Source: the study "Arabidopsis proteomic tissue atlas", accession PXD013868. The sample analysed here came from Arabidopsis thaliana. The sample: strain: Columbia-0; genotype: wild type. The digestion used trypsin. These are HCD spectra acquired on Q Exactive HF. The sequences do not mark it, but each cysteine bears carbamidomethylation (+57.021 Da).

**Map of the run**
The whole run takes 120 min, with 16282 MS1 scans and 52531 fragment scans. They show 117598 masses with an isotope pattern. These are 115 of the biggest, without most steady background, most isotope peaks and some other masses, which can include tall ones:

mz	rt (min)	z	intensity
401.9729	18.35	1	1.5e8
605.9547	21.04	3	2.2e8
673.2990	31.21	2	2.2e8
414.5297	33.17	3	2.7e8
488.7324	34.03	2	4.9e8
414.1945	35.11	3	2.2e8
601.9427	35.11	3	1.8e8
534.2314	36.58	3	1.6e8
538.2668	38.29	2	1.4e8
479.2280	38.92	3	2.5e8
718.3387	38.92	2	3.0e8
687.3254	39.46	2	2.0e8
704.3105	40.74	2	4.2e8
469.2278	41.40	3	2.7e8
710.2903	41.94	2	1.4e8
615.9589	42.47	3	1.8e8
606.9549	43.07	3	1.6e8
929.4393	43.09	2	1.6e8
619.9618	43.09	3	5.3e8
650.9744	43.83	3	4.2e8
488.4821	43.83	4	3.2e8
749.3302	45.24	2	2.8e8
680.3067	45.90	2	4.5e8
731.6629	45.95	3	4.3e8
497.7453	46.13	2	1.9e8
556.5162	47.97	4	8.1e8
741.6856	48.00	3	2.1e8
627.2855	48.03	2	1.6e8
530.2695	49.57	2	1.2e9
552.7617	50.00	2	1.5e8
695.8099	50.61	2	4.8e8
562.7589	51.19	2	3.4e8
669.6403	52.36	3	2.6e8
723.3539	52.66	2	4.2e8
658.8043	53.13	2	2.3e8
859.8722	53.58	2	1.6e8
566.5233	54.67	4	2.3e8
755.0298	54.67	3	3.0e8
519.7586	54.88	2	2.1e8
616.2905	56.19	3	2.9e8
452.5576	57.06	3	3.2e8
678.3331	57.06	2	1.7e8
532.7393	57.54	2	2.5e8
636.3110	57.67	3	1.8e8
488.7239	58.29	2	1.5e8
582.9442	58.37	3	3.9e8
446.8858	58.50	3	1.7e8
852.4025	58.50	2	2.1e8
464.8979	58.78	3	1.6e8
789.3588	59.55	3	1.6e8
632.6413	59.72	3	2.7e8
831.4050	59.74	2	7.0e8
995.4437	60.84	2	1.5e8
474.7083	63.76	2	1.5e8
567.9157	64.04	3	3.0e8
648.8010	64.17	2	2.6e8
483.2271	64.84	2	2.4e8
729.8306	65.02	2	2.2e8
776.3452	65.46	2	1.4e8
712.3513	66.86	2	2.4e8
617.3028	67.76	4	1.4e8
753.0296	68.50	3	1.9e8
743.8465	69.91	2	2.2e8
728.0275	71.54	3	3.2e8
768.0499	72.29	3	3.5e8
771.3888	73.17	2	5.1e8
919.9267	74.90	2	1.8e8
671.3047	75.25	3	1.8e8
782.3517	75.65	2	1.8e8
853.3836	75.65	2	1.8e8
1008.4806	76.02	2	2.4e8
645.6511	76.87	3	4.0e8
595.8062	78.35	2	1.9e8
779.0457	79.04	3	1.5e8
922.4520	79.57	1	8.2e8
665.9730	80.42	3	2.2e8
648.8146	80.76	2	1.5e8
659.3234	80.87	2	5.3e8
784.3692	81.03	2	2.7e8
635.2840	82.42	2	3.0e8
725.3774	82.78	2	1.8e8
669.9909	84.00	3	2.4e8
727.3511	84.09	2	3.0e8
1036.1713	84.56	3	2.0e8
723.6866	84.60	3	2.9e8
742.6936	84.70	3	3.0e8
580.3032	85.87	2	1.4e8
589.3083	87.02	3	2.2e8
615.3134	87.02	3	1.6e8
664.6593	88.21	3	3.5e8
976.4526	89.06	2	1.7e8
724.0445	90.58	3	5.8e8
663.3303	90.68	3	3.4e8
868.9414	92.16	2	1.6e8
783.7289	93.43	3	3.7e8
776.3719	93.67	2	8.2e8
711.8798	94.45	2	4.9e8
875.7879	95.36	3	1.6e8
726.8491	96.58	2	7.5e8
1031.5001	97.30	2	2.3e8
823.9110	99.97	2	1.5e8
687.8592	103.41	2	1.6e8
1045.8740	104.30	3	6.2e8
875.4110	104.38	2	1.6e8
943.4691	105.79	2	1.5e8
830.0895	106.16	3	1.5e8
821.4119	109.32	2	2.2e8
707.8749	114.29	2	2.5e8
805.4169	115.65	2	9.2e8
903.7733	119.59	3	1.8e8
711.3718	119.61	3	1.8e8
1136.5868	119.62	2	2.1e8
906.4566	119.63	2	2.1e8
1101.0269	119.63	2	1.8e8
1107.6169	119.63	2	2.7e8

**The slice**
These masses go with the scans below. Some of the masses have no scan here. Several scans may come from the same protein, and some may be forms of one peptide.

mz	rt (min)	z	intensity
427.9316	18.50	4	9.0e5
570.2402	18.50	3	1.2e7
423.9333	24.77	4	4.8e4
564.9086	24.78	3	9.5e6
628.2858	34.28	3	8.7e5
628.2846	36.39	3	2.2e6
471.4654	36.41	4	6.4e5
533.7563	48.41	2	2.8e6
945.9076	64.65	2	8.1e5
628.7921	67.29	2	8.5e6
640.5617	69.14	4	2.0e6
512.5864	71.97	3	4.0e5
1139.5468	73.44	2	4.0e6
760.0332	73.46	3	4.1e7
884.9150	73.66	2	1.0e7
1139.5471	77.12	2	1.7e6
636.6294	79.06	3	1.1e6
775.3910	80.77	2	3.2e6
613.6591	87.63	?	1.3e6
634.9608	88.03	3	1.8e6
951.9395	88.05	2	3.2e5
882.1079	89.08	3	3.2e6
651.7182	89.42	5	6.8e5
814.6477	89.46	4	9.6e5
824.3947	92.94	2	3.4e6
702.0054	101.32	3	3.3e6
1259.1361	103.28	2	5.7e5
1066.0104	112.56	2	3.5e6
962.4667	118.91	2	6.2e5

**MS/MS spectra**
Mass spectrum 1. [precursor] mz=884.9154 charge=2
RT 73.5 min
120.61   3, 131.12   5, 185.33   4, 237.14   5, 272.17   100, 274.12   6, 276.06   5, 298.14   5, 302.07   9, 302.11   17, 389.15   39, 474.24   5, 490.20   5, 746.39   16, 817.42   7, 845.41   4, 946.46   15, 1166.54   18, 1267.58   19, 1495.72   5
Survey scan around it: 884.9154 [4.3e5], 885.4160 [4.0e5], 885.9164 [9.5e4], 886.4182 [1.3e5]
Best hit: LCDITGYEAPYVDPR
Assignment confidence: 0.99
From: Protein EIN6 ENHANCER (EEN, Q8RWS0)
Fragment matches: 272.17 y_2, 274.12 b_2, 276.06 internal-CD, 298.14 internal-EAP, 389.15 b_3, 746.39 y_6, 817.42 y_7, 946.46 y_8, 1166.54 y_10, 1495.72 y_13

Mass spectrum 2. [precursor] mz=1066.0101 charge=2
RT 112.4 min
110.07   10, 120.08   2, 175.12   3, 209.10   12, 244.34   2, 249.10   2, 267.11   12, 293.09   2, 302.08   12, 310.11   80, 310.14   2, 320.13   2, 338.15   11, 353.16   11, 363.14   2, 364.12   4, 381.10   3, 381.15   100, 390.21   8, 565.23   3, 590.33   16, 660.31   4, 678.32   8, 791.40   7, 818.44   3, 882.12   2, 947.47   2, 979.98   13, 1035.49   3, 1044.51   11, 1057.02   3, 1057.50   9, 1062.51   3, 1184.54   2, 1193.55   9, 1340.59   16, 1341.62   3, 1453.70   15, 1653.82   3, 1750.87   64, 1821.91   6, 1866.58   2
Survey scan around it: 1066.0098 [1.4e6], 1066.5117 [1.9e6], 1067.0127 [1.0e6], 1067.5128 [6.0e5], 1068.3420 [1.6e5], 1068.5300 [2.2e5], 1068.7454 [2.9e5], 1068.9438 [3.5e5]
Best hit: (+43.01)-EHAPSIIFMDEIDSIGSAR
Assignment confidence: 0.90
From: hypothetical protein (AT9943_LOCUS19623, A0A7G2FBV7) (or a close relative)
Fragment matches: 110.07 imm H, 120.08 imm F, 175.12 y_1, 209.10 internal-HA, 310.11 b_2, 353.16 a_3, 363.14 b_3-H2O, 381.15 b_3, 390.21 y_4, 565.23 b_5, 590.33 y_6, 660.31 b_6-H2O, 678.32 b_6, 791.40 b_7, 818.44 y_8, 947.47 y_9, 979.98 y_18(2+), 1044.51 y_10-H2O, 1057.02 precursor-H2O(2+), 1057.50 precursor-NH3(2+), 1062.51 y_10, 1184.54 b_10, 1193.55 y_11, 1340.59 y_12, 1453.70 y_13, 1653.82 y_15, 1750.87 y_16, 1821.91 y_17

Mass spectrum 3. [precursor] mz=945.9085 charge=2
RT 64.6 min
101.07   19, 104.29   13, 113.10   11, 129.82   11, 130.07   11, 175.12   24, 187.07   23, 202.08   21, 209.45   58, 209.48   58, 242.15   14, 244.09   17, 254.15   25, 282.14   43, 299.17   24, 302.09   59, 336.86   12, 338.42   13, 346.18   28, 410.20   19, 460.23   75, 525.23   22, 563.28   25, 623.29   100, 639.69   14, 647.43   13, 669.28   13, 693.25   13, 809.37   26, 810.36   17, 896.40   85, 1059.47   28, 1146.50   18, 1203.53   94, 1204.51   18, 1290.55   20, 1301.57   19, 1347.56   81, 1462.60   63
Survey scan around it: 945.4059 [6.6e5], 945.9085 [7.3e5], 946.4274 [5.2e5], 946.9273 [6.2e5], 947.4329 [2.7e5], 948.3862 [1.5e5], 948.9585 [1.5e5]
Best hit: EGLQDGSGSYSWYNGNR with an M+1 precursor
Assignment confidence: 0.99
From: Phosphatidylinositol 4-phosphate 5-kinase 8 (PIP5K8, Q8RY89)
Fragment matches: 101.07 imm Q, 175.12 y_1, 187.07 b_2, 202.08 internal-GSG, 242.15 internal-LQ, 244.09 internal-QD, 282.14 b_3-H2O, 299.17 internal-GLQ, 346.18 y_3, 410.20 b_4-H2O, 460.23 y_4, 525.23 b_5-H2O, 623.29 y_5, 669.28 b_7-H2O, 809.37 y_6, 896.40 y_7, 1059.47 y_8, 1146.50 y_9, 1203.53 y_10, 1290.55 y_11, 1347.56 y_12, 1462.60 y_13

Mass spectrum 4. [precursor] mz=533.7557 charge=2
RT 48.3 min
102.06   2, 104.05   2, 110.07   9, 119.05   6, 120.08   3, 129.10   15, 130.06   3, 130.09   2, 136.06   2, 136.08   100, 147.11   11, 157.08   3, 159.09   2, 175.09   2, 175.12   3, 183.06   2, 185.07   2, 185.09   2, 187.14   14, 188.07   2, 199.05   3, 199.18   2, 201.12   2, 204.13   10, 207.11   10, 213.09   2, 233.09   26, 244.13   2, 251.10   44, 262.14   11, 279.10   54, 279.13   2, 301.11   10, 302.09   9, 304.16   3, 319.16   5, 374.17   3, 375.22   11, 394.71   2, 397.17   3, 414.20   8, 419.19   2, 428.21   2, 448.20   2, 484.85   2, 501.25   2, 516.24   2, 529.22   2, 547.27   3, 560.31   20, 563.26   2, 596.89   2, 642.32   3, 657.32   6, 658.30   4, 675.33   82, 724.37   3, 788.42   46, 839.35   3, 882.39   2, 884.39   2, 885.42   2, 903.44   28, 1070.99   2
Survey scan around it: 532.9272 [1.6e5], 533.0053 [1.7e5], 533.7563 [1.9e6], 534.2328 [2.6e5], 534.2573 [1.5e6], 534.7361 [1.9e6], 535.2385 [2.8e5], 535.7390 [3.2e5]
Best hit: YDIN(+0.98)GQLDK
Assignment confidence: 0.99
From: U4/U6 small nuclear ribonucleoprotein PRP4-like protein (LIS, O22212)
Fragment matches: 129.10 y_1-H2O, 130.09 y_1-NH3, 136.08 imm Y, 147.11 y_1, 244.13 y_2-H2O, 251.10 a_2, 262.14 y_2, 279.10 b_2, 301.11 internal-N(+0.98)GQ, 374.17 b_3-H2O, 375.22 y_3, 394.71 y_7(2+), 414.20 internal-IN(+0.98)GQ, 560.31 y_5, 657.32 y_6-H2O, 658.30 y_6-NH3, 675.33 y_6, 788.42 y_7, 885.42 y_8-H2O, 903.44 y_8

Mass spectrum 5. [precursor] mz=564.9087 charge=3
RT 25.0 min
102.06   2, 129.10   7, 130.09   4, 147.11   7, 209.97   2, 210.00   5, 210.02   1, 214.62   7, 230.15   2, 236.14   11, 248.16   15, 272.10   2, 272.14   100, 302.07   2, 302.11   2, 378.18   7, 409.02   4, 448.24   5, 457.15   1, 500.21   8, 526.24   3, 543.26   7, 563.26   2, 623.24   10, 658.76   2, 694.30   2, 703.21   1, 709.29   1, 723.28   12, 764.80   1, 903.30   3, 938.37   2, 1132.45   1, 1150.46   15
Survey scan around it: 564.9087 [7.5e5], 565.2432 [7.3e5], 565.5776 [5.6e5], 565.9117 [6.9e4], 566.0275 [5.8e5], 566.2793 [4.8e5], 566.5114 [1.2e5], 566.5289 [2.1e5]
Best hit: RRDDPDEDMDAETK
Assignment confidence: 0.99
From: U4/U6 small nuclear ribonucleoprotein PRP4-like protein (LIS, O22212)
Fragment matches: 102.06 imm E, 129.10 y_1-H2O, 130.09 y_1-NH3, 147.11 y_1, 214.62 b_3(2+), 230.15 y_2-H2O, 248.16 y_2, 272.14 b_4(2+), 378.18 b_6(2+), 448.24 y_4, 457.15 internal-DPDE, 500.21 b_8(2+), 526.24 b_4-NH3, 543.26 b_4, 563.26 y_5, 623.24 b_10(2+), 658.76 b_11(2+), 694.30 y_6, 723.28 b_12(2+), 764.80 b_13-H2O(2+), 938.37 y_8, 1132.45 y_10-H2O, 1150.46 y_10

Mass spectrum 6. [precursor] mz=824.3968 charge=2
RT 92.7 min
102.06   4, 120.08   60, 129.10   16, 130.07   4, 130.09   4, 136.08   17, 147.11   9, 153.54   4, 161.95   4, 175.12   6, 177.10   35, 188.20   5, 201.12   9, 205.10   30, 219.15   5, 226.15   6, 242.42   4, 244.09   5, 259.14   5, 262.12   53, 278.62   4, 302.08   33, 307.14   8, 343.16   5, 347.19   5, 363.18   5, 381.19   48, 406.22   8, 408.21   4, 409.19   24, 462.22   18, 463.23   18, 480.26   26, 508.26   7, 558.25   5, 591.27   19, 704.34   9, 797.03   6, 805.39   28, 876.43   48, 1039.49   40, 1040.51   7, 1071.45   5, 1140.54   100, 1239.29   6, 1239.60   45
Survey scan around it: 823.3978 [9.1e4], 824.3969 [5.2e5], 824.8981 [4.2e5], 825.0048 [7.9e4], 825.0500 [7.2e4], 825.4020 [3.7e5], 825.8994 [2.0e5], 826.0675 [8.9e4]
Best hit: GFGFVTYATIEDAEK
Assignment confidence: 0.99
From: RNA-binding (RRM/RBD/RNP motifs) family protein (At2g37510, A0A1P8B228)
Fragment matches: 102.06 imm E, 120.08 imm F, 129.10 y_1-H2O, 130.09 y_1-NH3, 136.08 imm Y, 147.11 y_1, 177.10 a_2, 201.12 internal-VT, 205.10 b_2, 262.12 b_3, 347.19 y_3, 381.19 a_4, 409.19 b_4, 462.22 y_4, 480.26 a_5, 508.26 b_5, 591.27 y_5, 704.34 y_6, 805.39 y_7, 876.43 y_8, 1039.49 y_9, 1140.54 y_10, 1239.60 y_11

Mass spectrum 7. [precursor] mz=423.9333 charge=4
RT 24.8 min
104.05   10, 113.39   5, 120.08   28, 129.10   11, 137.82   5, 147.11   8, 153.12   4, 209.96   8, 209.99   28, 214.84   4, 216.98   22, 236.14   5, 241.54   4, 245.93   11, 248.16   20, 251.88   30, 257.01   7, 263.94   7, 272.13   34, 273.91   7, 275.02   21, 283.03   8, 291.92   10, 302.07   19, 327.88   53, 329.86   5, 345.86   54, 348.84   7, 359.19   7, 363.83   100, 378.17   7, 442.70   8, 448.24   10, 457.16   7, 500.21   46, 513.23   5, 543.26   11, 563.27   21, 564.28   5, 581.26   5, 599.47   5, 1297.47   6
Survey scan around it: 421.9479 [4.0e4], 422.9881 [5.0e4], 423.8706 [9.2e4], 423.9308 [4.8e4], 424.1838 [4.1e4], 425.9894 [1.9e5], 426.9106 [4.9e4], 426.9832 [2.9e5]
Same neutral mass as scan 5, at another charge and at about the same time. The peaks in common include scan 5's b_4, b_4(2+), b_6(2+), b_8(2+), y_1, y_2, y_4 and y_5.
Best hit: RRDDPDEDMDAETK
Assignment confidence: 0.99
From: U4/U6 small nuclear ribonucleoprotein PRP4-like protein (LIS, O22212)
Fragment matches: 104.05 imm M, 129.10 y_1-H2O, 147.11 y_1, 248.16 y_2, 272.13 b_4(2+), 359.19 y_3-H2O, 378.17 b_6(2+), 442.70 b_7(2+), 448.24 y_4, 457.16 internal-DPDE, 500.21 b_8(2+), 543.26 b_4, 563.27 y_5

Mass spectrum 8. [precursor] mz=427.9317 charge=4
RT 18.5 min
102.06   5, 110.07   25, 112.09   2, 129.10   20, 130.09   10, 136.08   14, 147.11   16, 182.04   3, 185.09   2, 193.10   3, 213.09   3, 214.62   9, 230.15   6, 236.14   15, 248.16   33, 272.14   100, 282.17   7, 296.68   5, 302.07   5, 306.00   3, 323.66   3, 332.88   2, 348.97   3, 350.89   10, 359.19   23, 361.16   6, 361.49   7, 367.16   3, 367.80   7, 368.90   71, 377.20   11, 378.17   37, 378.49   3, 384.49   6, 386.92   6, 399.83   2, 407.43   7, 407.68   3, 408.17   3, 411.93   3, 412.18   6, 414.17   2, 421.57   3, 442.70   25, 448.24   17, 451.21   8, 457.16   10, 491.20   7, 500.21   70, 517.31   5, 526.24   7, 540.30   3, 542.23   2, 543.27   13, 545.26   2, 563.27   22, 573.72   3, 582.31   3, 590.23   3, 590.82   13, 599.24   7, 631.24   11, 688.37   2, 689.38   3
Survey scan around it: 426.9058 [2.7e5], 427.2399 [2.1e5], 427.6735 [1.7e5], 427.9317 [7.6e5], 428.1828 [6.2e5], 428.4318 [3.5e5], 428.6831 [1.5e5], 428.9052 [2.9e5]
Relative to scan 5, the neutral mass is about 15.99 Da heavier. The peaks in common include that scan's b_4, b_4(2+), b_6(2+), b_8(2+), y_1, y_2, y_4 and y_5. Moved by the same mass, divided by the ion's charge: that scan's b_10(2+) to 631.24.
Best hit: RRDDPDEDM(+15.99)DAETK
Assignment confidence: 0.99
From: U4/U6 small nuclear ribonucleoprotein PRP4-like protein (LIS, O22212)
Fragment matches: 102.06 imm E, 112.09 imm R-NH3, 129.10 y_1-H2O, 130.09 y_1-NH3, 147.11 y_1, 185.09 internal-DP-CO, 213.09 internal-DP, 214.62 b_3(2+), 230.15 y_2-H2O, 248.16 y_2, 272.14 b_4(2+), 359.19 y_3-H2O, 377.20 y_3, 378.17 b_6(2+), 411.93 precursor-CH4SO(4+), 412.18 precursor-CH4SO(4+) M+1, 442.70 b_7(2+), 448.24 y_4, 457.16 internal-DPDE, 491.20 b_8-H2O(2+), 500.21 b_8(2+), 526.24 b_4-NH3, 543.27 b_4, 545.26 y_5-H2O, 563.27 y_5, 573.72 b_9(2+), 631.24 b_10(2+)

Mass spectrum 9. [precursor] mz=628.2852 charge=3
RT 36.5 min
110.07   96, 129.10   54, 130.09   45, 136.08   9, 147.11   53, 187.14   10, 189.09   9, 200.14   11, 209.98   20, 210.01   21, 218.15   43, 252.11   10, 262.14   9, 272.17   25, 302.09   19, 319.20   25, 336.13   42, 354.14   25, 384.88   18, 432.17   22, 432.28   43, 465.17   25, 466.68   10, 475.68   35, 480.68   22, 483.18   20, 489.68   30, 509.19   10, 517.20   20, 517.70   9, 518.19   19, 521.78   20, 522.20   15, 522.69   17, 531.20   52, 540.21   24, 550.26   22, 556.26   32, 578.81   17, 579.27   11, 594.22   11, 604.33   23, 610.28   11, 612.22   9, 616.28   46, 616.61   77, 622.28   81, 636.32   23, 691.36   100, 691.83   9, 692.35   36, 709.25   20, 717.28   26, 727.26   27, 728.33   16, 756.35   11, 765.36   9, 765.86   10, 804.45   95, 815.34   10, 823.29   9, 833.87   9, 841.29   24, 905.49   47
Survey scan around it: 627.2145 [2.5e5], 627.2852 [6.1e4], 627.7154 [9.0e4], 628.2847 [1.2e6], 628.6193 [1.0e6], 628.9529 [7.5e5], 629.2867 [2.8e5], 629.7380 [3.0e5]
Best hit: ESHEEN(+0.98)NHTISGDLTAK
Assignment confidence: 0.85
Other candidates: ESHEENN(+0.98)HTISGDLTAK, probability 0.15
From: Protein METABOLIC NETWORK MODULATOR 1 (MNM1, Q8L7T9)
Fragment matches for the leading candidate: 110.07 imm H, 129.10 y_1-H2O, 130.09 y_1-NH3, 147.11 y_1, 189.09 a_2, 200.14 y_2-H2O, 218.15 y_2, 252.11 internal-NH, 319.20 y_3, 336.13 b_3-H2O, 354.14 b_3, 432.28 y_4, 465.17 b_4-H2O, 480.68 b_8-H2O(2+), 483.18 b_4, 489.68 b_8(2+), 521.78 y_10(2+), 531.20 b_9-H2O(2+), 540.21 b_9(2+), 578.81 y_11(2+), 594.22 b_5-H2O, 604.33 y_6, 612.22 b_5, 622.28 precursor-H2O(3+), 636.32 y_12(2+), 691.36 y_7, 691.83 y_13-H2O(2+), 709.25 b_6-H2O, 717.28 b_13-H2O(2+), 727.26 b_6, 756.35 y_14-H2O(2+), 765.36 y_14(2+), 765.86 y_14(2+) M+1, 804.45 y_8, 823.29 b_7-H2O, 833.87 y_15(2+), 841.29 b_7, 905.49 y_9

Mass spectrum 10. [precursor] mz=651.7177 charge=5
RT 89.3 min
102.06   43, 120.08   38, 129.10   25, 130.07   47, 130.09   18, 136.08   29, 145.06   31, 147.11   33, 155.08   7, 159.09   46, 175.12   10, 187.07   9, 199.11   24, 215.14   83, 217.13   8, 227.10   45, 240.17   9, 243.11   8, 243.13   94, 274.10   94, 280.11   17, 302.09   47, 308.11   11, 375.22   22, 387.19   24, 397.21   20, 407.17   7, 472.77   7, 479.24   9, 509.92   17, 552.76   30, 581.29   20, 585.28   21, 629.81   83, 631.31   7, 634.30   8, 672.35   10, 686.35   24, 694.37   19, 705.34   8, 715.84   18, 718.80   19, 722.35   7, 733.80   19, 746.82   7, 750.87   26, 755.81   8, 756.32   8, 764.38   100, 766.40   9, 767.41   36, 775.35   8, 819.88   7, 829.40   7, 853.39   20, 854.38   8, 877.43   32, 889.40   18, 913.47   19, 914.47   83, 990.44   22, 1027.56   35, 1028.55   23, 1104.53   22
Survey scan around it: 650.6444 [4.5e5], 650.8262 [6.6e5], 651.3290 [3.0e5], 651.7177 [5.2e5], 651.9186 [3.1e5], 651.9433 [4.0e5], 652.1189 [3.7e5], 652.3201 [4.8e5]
Best hit: KACSHPYLFPGIEPEPFEEGEHLVQASGK with an M+1 precursor
Assignment confidence: 0.90
From: RING-type E3 ubiquitin transferase (AT9943_LOCUS9476, A0A7G2EGB7)
Fragment matches: 102.06 imm E, 120.08 imm F, 129.10 y_1-H2O, 130.09 y_1-NH3, 136.08 imm Y, 147.11 y_1, 397.21 internal-PGIE, 479.24 b_8(2+), 509.92 y_14(3+), 552.76 b_9(2+), 585.28 y_16(3+), 629.81 b_11(2+), 686.35 b_12(2+), 715.84 y_13(2+), 750.87 b_13(2+), 764.38 y_14(2+), 877.43 y_16(2+), 1104.53 b_9

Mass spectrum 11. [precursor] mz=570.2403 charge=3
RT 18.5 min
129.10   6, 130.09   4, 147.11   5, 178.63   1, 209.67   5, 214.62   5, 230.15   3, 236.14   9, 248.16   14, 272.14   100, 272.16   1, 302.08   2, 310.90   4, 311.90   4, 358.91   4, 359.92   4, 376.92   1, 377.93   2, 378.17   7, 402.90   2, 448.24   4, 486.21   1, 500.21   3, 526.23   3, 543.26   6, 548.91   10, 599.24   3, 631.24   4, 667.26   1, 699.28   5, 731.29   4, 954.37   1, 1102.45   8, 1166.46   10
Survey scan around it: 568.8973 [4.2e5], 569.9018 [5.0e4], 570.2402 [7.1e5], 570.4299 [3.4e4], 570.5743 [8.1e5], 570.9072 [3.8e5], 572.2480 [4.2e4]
Same neutral mass as scan 8, in a different charge state and at about the same time. Shared peaks include scan 8's b_4, b_4(2+), b_6(2+), b_8(2+), b_10(2+), y_1, y_2 and y_4.
Best hit: RRDDPDEDM(+15.99)DAETK
Assignment confidence: 0.99
From: U4/U6 small nuclear ribonucleoprotein PRP4-like protein (LIS, O22212)
Fragment matches: 129.10 y_1-H2O, 130.09 y_1-NH3, 147.11 y_1, 214.62 b_3(2+), 230.15 y_2-H2O, 248.16 y_2, 272.14 b_4(2+), 378.17 b_6(2+), 448.24 y_4, 500.21 b_8(2+), 526.23 b_4-NH3, 543.26 b_4, 548.91 precursor-CH4SO(3+), 631.24 b_10(2+), 731.29 b_12(2+), 954.37 y_8, 1102.45 y_10-CH4SO, 1166.46 y_10

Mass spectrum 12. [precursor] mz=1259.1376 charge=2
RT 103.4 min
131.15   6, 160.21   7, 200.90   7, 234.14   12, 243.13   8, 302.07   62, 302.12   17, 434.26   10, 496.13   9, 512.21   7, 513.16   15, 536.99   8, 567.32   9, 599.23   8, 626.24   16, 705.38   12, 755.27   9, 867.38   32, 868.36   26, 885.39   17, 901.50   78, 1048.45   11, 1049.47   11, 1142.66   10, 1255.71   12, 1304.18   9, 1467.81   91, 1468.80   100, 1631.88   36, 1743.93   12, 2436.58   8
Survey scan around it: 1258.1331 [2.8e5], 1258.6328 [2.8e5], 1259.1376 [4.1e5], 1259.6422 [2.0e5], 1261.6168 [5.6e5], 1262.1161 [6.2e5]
Best hit: EDNGDLQLYPDIQLPVGDVTVSK with an M+2 precursor
Assignment confidence: 0.90
From: DEUBAD domain-containing protein (AXX17_At3g39690, A0A178VGC6)
Fragment matches: 234.14 y_2, 434.26 y_4, 513.16 b_5-H2O, 626.24 b_6-H2O, 705.38 y_7, 755.27 b_7-NH3, 867.38 b_8-H2O, 868.36 b_8-NH3, 885.39 b_8, 901.50 y_9, 1048.45 b_9, 1142.66 y_11, 1255.71 y_12, 1467.81 y_14, 1743.93 y_16

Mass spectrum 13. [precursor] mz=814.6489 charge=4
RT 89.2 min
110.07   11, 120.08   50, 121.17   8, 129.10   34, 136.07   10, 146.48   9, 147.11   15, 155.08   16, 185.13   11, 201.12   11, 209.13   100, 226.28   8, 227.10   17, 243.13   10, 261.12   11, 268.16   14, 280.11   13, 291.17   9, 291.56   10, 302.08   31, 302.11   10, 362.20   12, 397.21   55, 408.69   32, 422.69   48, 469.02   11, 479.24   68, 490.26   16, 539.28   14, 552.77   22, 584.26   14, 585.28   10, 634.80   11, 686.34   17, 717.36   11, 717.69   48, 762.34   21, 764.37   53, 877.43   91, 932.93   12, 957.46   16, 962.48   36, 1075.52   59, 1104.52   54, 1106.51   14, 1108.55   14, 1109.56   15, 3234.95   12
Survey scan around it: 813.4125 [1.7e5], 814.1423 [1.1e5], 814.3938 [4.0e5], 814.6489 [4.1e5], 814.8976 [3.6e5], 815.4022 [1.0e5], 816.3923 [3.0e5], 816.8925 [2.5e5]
Best hit: KACSHPYLFPGIEPEPFEEGEHLVQASGK with an M+2 precursor
Assignment confidence: 0.90
From: RING-type E3 ubiquitin transferase (AT9943_LOCUS9476, A0A7G2EGB7)
Fragment matches: 110.07 imm H, 120.08 imm F, 129.10 y_1-H2O, 136.07 imm Y, 147.11 y_1, 155.08 internal-PG, 227.10 internal-EP, 243.13 internal-IE, 261.12 internal-PY, 268.16 internal-PGI, 291.17 y_3, 362.20 y_4, 397.21 internal-PGIE, 422.69 b_7(2+), 479.24 b_8(2+), 490.26 y_5, 552.77 b_9(2+), 584.26 b_5, 585.28 y_16(3+), 686.34 b_12(2+), 717.36 y_20(3+), 764.37 y_14(2+), 877.43 y_16(2+), 932.93 y_17-H2O(2+), 957.46 b_8, 1075.52 y_20(2+), 1104.52 b_9, 1106.51 b_19-NH3(2+)

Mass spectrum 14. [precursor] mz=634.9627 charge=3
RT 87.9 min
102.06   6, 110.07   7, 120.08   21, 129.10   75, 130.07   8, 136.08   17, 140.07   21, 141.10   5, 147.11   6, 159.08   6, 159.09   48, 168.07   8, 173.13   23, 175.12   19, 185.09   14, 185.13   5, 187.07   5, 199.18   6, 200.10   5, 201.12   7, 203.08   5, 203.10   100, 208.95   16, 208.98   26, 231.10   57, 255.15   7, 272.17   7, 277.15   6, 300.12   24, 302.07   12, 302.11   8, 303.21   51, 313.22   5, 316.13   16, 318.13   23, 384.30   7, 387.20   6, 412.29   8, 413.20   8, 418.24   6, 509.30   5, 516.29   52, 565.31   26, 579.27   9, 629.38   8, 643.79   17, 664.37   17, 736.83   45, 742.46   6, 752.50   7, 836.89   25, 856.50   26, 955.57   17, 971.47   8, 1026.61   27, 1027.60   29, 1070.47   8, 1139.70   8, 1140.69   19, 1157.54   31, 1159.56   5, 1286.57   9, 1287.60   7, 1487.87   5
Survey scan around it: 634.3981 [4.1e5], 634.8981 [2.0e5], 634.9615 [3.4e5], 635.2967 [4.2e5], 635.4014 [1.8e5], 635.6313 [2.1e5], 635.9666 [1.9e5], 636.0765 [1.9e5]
Best hit: TESLWEGECFVFDKR
Assignment confidence: 0.99
From: hypothetical protein (AT9943_LOCUS9074, A0A7G2EFY6)
Fragment matches: 102.06 imm E, 120.08 imm F, 159.08 internal-EG-CO, 159.09 imm W, 173.13 internal-SL-CO, 175.12 y_1, 187.07 internal-EG, 201.12 internal-SL, 203.10 a_2, 231.10 b_2, 300.12 b_3-H2O, 303.21 y_2, 316.13 internal-WE, 318.13 b_3, 387.20 internal-SLW, 413.20 b_4-H2O, 418.24 y_3, 565.31 y_4, 579.27 y_9(2+), 643.79 y_10(2+), 664.37 y_5, 736.83 y_11(2+), 836.89 y_13(2+), 971.47 y_7, 1157.54 y_9, 1286.57 y_10
Likely also present: KLAVNLIPFPR, 2+, precursor 634.40. Ions: 272.17 y_2, 313.22 b_3, 412.29 b_4, 516.29 y_4, 629.38 y_5, 742.46 y_6, 856.50 y_7, 955.57 y_8, 1026.61 y_9, 1139.70 y_10

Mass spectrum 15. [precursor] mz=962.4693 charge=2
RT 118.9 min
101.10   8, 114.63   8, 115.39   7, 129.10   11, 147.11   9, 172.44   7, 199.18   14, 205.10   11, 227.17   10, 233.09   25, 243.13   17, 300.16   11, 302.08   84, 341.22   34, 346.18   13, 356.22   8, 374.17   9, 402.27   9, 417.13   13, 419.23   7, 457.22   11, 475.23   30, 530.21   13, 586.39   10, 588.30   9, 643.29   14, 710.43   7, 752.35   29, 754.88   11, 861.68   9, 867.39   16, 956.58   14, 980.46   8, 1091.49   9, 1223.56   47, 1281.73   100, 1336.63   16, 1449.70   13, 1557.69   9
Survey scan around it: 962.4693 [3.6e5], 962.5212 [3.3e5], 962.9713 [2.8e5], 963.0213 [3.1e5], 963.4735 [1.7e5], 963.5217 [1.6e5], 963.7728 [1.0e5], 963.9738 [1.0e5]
Best hit: TMLELLN(+0.98)QLDGFEASNK
Assignment confidence: 0.85
Other candidates: TMLELLNQ(+0.98)LDGFEASNK, probability 0.10
From: hypothetical protein (AT9943_LOCUS19623, A0A7G2FBV7) (or a close relative)
Fragment matches for the leading candidate: 129.10 y_1-H2O, 147.11 y_1, 205.10 a_2, 233.09 b_2, 346.18 b_3, 374.17 internal-MLE, 419.23 y_4, 457.22 b_4-H2O, 475.23 b_4, 588.30 b_5, 752.35 y_7, 867.39 y_8, 980.46 y_9, 1091.49 y_10-NH3, 1223.56 y_11, 1336.63 y_12, 1449.70 y_13

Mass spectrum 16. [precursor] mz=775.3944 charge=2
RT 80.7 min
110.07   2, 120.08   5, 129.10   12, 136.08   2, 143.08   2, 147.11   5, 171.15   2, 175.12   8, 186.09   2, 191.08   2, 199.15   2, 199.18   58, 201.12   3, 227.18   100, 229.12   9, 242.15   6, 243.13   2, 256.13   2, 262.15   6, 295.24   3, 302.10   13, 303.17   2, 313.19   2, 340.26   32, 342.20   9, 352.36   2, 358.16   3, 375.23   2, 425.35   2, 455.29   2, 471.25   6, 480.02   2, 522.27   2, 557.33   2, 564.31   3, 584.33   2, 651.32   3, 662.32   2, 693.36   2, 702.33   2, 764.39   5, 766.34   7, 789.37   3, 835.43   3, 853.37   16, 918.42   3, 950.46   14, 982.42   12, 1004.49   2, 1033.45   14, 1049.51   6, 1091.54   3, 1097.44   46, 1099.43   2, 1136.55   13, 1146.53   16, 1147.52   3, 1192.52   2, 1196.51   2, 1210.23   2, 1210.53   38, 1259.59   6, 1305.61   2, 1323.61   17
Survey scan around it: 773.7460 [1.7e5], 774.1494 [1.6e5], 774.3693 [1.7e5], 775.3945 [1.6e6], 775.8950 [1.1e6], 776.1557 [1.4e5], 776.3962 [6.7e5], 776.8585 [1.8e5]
Best hit: LLILDESDEM(+15.99)LSR
Assignment confidence: 0.99
From: Eukaryotic initiation factor 4A-III homolog (EIF4A3, Q94A52)
Fragment matches: 175.12 y_1, 199.18 a_2, 201.12 internal-LS, 227.18 b_2, 229.12 internal-LD, 262.15 y_2, 340.26 b_3, 342.20 internal-ILD, 358.16 internal-LDE, 375.23 y_3, 455.29 internal-LILD, 471.25 internal-ILDE, 522.27 y_4, 651.32 y_5, 766.34 y_6, 789.37 y_7-CH4SO, 853.37 y_7, 918.42 y_8-CH4SO, 982.42 y_8, 1033.45 y_9-CH4SO, 1097.44 y_9, 1146.53 y_10-CH4SO, 1192.52 y_10-H2O, 1210.53 y_10, 1305.61 y_11-H2O, 1323.61 y_11

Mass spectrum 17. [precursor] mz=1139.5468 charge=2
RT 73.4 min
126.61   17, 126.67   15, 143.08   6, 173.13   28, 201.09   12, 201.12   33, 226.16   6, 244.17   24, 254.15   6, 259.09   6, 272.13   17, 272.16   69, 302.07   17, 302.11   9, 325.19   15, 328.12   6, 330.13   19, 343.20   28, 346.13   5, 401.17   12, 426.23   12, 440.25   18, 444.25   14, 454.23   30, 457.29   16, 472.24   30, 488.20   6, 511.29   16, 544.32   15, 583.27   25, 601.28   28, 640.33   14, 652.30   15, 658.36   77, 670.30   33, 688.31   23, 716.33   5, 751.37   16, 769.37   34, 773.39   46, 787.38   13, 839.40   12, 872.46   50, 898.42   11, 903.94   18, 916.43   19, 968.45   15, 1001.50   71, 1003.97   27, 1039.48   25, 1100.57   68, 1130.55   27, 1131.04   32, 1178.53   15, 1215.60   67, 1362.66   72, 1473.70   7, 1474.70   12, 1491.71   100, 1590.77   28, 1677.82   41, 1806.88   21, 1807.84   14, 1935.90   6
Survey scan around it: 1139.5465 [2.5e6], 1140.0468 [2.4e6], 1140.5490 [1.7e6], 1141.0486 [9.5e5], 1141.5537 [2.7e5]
Best hit: SLAAEESVEFDVEVDNSGRPK
Assignment confidence: 0.99
From: Cold shock domain-containing protein 4 (CSP4, Q38896)
Fragment matches: 143.08 internal-AA, 173.13 a_2, 201.09 internal-AE, 201.12 b_2, 226.16 y_2-H2O, 244.17 y_2, 254.15 b_3-H2O, 259.09 internal-EE, 272.13 internal-AAE, 272.16 b_3, 325.19 b_4-H2O, 328.12 internal-EES-H2O, 330.13 internal-AEE, 343.20 b_4, 346.13 internal-EES, 401.17 internal-AAEE, 444.25 a_5, 454.23 b_5-H2O, 457.29 y_4, 472.24 b_5, 544.32 y_5, 583.27 b_6-H2O, 601.28 b_6, 658.36 y_6, 670.30 b_7-H2O, 688.31 b_7, 769.37 b_8-H2O, 773.39 y_7, 787.38 b_8, 839.40 y_15(2+), 872.46 y_8, 898.42 b_9-H2O, 903.94 y_16(2+), 916.43 b_9, 968.45 y_17(2+), 1001.50 y_9, 1003.97 y_18(2+), 1039.48 y_19(2+), 1100.57 y_10, 1131.04 precursor-NH3(2+), 1178.53 b_11, 1215.60 y_11, 1362.66 y_12, 1473.70 y_13-H2O, 1491.71 y_13, 1590.77 y_14, 1677.82 y_15, 1935.90 y_17

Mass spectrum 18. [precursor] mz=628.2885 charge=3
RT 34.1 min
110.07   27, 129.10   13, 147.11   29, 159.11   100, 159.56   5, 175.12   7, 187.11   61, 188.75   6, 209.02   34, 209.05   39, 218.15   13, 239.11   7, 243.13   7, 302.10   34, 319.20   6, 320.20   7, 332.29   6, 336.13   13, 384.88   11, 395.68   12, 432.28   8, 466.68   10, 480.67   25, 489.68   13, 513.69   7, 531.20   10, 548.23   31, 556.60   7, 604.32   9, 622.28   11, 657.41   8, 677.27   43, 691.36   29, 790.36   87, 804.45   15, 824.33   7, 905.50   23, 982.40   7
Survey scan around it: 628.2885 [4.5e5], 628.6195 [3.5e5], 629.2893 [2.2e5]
Best hit: ESHEEN(+0.98)NHTISGDLTAK
Assignment confidence: 0.45
Other candidates: ESHEENN(+0.98)HTISGDLTAK, probability 0.25; ESHEENNHTISGDLTAK with an M+1 precursor, probability 0.20
From: Protein METABOLIC NETWORK MODULATOR 1 (MNM1, Q8L7T9)
Fragment matches for the leading candidate: 110.07 imm H, 129.10 y_1-H2O, 147.11 y_1, 218.15 y_2, 319.20 y_3, 336.13 b_3-H2O, 432.28 y_4, 480.67 b_8-H2O(2+), 489.68 b_8(2+), 531.20 b_9-H2O(2+), 604.32 y_6, 622.28 precursor-H2O(3+), 691.36 y_7, 804.45 y_8, 824.33 b_15-H2O(2+), 905.50 y_9

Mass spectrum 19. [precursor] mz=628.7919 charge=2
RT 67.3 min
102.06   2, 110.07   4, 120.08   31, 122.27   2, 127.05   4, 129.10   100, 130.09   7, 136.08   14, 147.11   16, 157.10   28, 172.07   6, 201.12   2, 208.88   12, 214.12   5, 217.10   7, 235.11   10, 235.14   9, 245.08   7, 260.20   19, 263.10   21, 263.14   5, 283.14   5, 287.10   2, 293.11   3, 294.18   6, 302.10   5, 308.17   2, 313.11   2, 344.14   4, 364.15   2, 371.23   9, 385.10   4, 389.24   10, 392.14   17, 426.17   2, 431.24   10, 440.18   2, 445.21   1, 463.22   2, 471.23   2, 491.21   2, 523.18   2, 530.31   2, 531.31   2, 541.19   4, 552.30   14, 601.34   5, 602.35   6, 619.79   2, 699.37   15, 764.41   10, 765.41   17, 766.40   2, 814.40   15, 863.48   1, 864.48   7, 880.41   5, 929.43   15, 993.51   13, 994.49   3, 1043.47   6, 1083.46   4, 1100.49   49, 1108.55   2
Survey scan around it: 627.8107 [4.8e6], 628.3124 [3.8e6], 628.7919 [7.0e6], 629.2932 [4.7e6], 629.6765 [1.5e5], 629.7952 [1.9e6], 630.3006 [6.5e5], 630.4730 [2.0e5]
Best hit: GVGNDDFYELK
Assignment confidence: 0.99
From: Serine/threonine-protein kinase VPS15 (VPS15, Q9M0E5)
Fragment matches: 102.06 imm E, 120.08 imm F, 129.10 a_2, 130.09 y_1-NH3, 136.08 imm Y, 147.11 y_1, 157.10 b_2, 172.07 internal-GN, 214.12 b_3, 260.20 y_2, 287.10 internal-GND, 293.11 internal-YE, 371.23 y_3-H2O, 389.24 y_3, 426.17 b_5-NH3, 440.18 internal-FYE, 541.19 b_6-NH3, 552.30 y_4, 619.79 precursor-H2O(2+), 699.37 y_5, 814.40 y_6, 929.43 y_7, 1043.47 y_8, 1083.46 y_9-NH3, 1100.49 y_9
Likely also present: FDEVYAVHFK, 2+, precursor 627.81. Ions: 263.10 b_2, 294.18 y_2, 392.14 b_3, 431.24 y_3, 491.21 b_4, 601.34 y_5, 764.41 y_6, 863.48 y_7

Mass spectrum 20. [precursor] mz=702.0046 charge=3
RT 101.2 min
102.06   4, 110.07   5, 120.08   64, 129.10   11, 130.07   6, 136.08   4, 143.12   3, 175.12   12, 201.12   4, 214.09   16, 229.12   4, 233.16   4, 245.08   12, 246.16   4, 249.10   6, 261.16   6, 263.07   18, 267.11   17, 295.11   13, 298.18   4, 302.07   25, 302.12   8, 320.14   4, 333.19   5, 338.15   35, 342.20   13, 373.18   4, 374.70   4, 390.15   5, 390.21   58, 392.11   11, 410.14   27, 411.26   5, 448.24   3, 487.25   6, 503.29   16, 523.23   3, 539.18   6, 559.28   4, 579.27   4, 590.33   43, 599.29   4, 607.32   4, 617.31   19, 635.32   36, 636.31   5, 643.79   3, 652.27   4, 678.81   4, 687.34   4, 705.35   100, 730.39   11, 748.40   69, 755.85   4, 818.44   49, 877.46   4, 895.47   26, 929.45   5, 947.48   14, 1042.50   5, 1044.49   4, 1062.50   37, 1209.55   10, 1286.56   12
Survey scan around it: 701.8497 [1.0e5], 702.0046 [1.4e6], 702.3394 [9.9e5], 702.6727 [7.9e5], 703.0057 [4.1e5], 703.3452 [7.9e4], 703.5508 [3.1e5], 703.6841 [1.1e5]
Against scan 2, the neutral mass is about 27.01 Da lighter. The peaks in common include scan 2's y_1, y_4, y_6, y_8, y_9 and y_10.
Best hit: EHAPSIIFM(+15.99)DEIDSIGSAR
Assignment confidence: 0.99
From: hypothetical protein (AT9943_LOCUS19623, A0A7G2FBV7) (or a close relative)
Fragment matches: 102.06 a_1, 110.07 imm H, 120.08 imm F, 175.12 y_1, 201.12 internal-SI, 229.12 internal-ID, 233.16 internal-IF-CO, 245.08 internal-DE, 246.16 y_2, 249.10 b_2-H2O, 261.16 internal-IF, 263.07 internal-M(+15.99)D, 267.11 b_2, 295.11 internal-FM(+15.99), 298.18 internal-PSI, 320.14 b_3-H2O, 333.19 y_3, 338.15 b_3, 373.18 y_4-NH3, 374.70 b_7(2+), 390.21 y_4, 392.11 internal-M(+15.99)DE, 410.14 internal-FM(+15.99)D, 411.26 internal-PSII, 448.24 b_8(2+), 503.29 y_5, 523.23 internal-IFM(+15.99)D, 539.18 internal-FM(+15.99)DE, 579.27 b_10(2+), 590.33 y_6, 607.32 a_6, 617.31 b_6-H2O, 635.32 b_6, 643.79 b_11(2+), 678.81 y_12(2+), 687.34 y_7-H2O, 705.35 y_7, 730.39 b_7-H2O, 748.40 b_7, 818.44 y_8, 877.46 b_8-H2O, 895.47 b_8, 947.48 y_9, 1042.50 b_9, 1044.49 y_10-H2O, 1062.50 y_10, 1209.55 y_11, 1286.56 b_11

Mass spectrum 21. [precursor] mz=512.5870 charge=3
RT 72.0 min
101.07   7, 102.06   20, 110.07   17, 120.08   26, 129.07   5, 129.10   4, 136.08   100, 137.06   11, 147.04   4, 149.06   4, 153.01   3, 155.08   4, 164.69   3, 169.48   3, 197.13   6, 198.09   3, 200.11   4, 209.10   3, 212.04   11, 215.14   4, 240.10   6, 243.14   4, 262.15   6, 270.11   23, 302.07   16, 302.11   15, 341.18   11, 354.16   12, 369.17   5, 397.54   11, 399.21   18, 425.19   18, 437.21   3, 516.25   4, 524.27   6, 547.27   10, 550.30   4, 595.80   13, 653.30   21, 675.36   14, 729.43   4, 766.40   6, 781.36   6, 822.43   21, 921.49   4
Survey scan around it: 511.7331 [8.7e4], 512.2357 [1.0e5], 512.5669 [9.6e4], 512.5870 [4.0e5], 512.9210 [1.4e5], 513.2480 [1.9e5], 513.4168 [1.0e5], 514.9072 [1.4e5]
Best hit: no peptide assigned

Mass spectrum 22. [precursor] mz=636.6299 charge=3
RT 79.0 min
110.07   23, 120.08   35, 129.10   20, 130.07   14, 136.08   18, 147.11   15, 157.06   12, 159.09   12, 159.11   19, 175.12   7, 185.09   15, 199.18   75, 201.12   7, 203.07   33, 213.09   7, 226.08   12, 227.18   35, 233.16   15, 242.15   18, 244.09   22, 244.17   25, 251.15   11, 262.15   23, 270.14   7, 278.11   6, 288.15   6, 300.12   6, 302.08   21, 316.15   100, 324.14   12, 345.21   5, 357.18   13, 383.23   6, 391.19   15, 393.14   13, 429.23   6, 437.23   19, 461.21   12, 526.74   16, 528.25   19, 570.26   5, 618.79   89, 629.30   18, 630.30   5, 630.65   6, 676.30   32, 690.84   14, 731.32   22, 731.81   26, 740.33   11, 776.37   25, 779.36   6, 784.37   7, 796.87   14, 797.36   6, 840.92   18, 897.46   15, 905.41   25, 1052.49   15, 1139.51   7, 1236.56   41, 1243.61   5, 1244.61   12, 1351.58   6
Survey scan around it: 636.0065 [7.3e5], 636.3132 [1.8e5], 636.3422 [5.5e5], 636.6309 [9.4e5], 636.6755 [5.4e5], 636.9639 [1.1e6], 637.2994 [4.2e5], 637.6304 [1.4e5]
Best hit: SDLLQDPSFEFTHESR
Assignment confidence: 0.99
From: Farnesyl pyrophosphate synthase 2 (FPS2, Q43315)
Fragment matches: 110.07 imm H, 120.08 imm F, 175.12 y_1, 185.09 internal-PS, 199.18 internal-LL-CO, 203.07 b_2, 213.09 internal-DP, 227.18 internal-LL, 242.15 internal-LQ, 244.09 internal-QD, 262.15 y_2, 288.15 a_3, 300.12 internal-DPS, 316.15 b_3, 357.18 internal-LQD, 391.19 y_3, 429.23 b_4, 461.21 internal-PSFE, 526.74 y_8(2+), 528.25 y_4, 570.26 y_9(2+), 618.79 y_10(2+), 629.30 y_5, 676.30 y_11(2+), 731.32 y_12-H2O(2+), 731.81 y_12-NH3(2+), 740.33 y_12(2+), 776.37 y_6, 796.87 y_13(2+), 905.41 y_7, 1052.49 y_8, 1139.51 y_9, 1236.56 y_10, 1351.58 y_11

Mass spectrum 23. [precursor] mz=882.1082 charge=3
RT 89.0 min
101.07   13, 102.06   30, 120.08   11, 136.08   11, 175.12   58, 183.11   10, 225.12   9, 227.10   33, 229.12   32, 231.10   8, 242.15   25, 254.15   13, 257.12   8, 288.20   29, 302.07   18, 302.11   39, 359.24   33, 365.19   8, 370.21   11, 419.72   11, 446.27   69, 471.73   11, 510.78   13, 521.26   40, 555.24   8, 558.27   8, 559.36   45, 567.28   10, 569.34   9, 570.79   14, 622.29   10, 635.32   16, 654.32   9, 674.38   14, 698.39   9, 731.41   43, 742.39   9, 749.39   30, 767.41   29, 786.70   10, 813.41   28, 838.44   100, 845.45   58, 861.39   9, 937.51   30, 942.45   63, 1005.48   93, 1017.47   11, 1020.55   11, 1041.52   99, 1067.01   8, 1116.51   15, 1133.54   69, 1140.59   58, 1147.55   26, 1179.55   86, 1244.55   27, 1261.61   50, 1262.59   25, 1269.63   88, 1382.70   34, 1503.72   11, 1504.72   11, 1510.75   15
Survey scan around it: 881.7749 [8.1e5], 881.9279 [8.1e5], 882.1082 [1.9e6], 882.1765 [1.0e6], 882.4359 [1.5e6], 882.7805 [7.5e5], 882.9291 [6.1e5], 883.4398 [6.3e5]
Best hit: IRGELEDEVVELQQCNGDLSALR with an M+1 precursor
Assignment confidence: 0.99
From: RING-type E3 ubiquitin transferase (AT9943_LOCUS9476, A0A7G2EGB7)
Fragment matches: 101.07 imm Q, 102.06 imm E, 175.12 y_1, 229.12 internal-EV, 242.15 internal-LQ, 257.12 internal-QQ, 288.20 y_2, 359.24 y_3, 370.21 internal-LQQ, 446.27 y_4, 471.73 b_8(2+), 521.26 b_9(2+), 558.27 y_10-H2O(2+), 559.36 y_5, 567.28 y_10(2+), 569.34 b_5, 570.79 b_10(2+), 622.29 y_11-H2O(2+), 635.32 b_11(2+), 674.38 y_6, 698.39 b_6, 731.41 y_7, 813.41 b_7, 845.45 y_8, 942.45 b_8, 1005.48 y_9, 1041.52 b_9, 1116.51 y_10-NH3, 1133.54 y_10, 1140.59 b_10, 1244.55 y_11-NH3, 1261.61 y_11, 1269.63 b_11, 1382.70 b_12, 1503.72 y_13, 1504.72 y_13 M+1, 1510.75 b_13

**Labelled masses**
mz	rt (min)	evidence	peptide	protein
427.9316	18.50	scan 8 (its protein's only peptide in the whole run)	RRDDPDEDM(+15.99)DAETK	LIS (rests on one peptide)
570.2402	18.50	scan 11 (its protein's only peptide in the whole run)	RRDDPDEDM(+15.99)DAETK	LIS (rests on one peptide)
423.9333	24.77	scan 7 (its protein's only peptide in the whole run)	RRDDPDEDMDAETK	LIS (rests on one peptide)
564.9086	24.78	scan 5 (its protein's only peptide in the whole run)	RRDDPDEDMDAETK	LIS (rests on one peptide)
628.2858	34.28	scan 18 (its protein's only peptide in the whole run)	ESHEEN(+0.98)NHTISGDLTAK (uncertain)	MNM1 (rests on one peptide)
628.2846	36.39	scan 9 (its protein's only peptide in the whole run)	ESHEEN(+0.98)NHTISGDLTAK (site uncertain)	MNM1 (rests on one peptide)
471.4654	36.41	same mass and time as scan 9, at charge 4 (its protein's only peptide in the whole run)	ESHEEN(+0.98)NHTISGDLTAK (site uncertain)	MNM1 (rests on one peptide)
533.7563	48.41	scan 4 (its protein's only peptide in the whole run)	YDIN(+0.98)GQLDK	LIS (rests on one peptide)
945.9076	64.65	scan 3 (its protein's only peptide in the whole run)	EGLQDGSGSYSWYNGNR with an M+1 precursor	PIP5K8 (rests on one peptide)
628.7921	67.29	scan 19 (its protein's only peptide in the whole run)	GVGNDDFYELK	VPS15 (rests on one peptide)
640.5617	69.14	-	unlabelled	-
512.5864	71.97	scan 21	unlabelled	-
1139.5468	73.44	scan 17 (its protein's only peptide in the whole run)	SLAAEESVEFDVEVDNSGRPK	CSP4 (rests on one peptide)
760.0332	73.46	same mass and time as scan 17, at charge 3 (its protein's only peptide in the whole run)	SLAAEESVEFDVEVDNSGRPK	CSP4 (rests on one peptide)
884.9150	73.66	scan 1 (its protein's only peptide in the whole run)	LCDITGYEAPYVDPR	EEN (rests on one peptide)
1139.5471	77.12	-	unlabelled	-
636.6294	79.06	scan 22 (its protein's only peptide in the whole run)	SDLLQDPSFEFTHESR	FPS2 (rests on one peptide)
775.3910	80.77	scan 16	LLILDESDEM(+15.99)LSR	EIF4A3
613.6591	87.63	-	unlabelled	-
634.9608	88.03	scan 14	TESLWEGECFVFDKR	hypothetical protein (A0A7G2EFY6)
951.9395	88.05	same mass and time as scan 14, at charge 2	TESLWEGECFVFDKR	hypothetical protein (A0A7G2EFY6)
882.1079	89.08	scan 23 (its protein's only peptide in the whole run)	IRGELEDEVVELQQCNGDLSALR with an M+1 precursor	RING-type E3 ubiquitin transferase (A0A7G2EGB7) (rests on one peptide)
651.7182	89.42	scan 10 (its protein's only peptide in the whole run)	KACSHPYLFPGIEPEPFEEGEHLVQASGK with an M+1 precursor	RING-type E3 ubiquitin transferase (A0A7G2EGB7) (rests on one peptide)
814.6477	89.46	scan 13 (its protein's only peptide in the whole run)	KACSHPYLFPGIEPEPFEEGEHLVQASGK with an M+2 precursor	RING-type E3 ubiquitin transferase (A0A7G2EGB7) (rests on one peptide)
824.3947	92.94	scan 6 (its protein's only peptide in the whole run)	GFGFVTYATIEDAEK	RNA-binding (RRM/RBD/RNP motifs) family protein (A0A1P8B228) (rests on one peptide)
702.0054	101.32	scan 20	EHAPSIIFM(+15.99)DEIDSIGSAR	hypothetical protein (A0A7G2FBV7) (or a close relative)
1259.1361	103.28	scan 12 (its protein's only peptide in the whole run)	EDNGDLQLYPDIQLPVGDVTVSK with an M+2 precursor	DEUBAD domain-containing protein (A0A178VGC6) (rests on one peptide)
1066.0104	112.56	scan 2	(+43.01)-EHAPSIIFMDEIDSIGSAR	hypothetical protein (A0A7G2FBV7) (or a close relative)
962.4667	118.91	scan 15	TMLELLN(+0.98)QLDGFEASNK (site uncertain)	hypothetical protein (A0A7G2FBV7) (or a close relative)

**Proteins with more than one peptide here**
- Scans 2, 15 and 20: 2 peptides of hypothetical protein (AT9943_LOCUS19623, A0A7G2FBV7). These scans cover residues 231-249 and 264-280 of its 620 residues. Each could also come from a close relative.
- Scans 4, 5, 7, 8 and 11: 2 peptides of U4/U6 small nuclear ribonucleoprotein PRP4-like protein (LIS, O22212). These scans cover residues 158-166 and 223-236 of its 554 residues.
- Scans 10, 13 and 23: 2 peptides of RING-type E3 ubiquitin transferase (AT9943_LOCUS9476, A0A7G2EGB7). These scans cover residues 349-377 and 1628-1650 of its 2238 residues.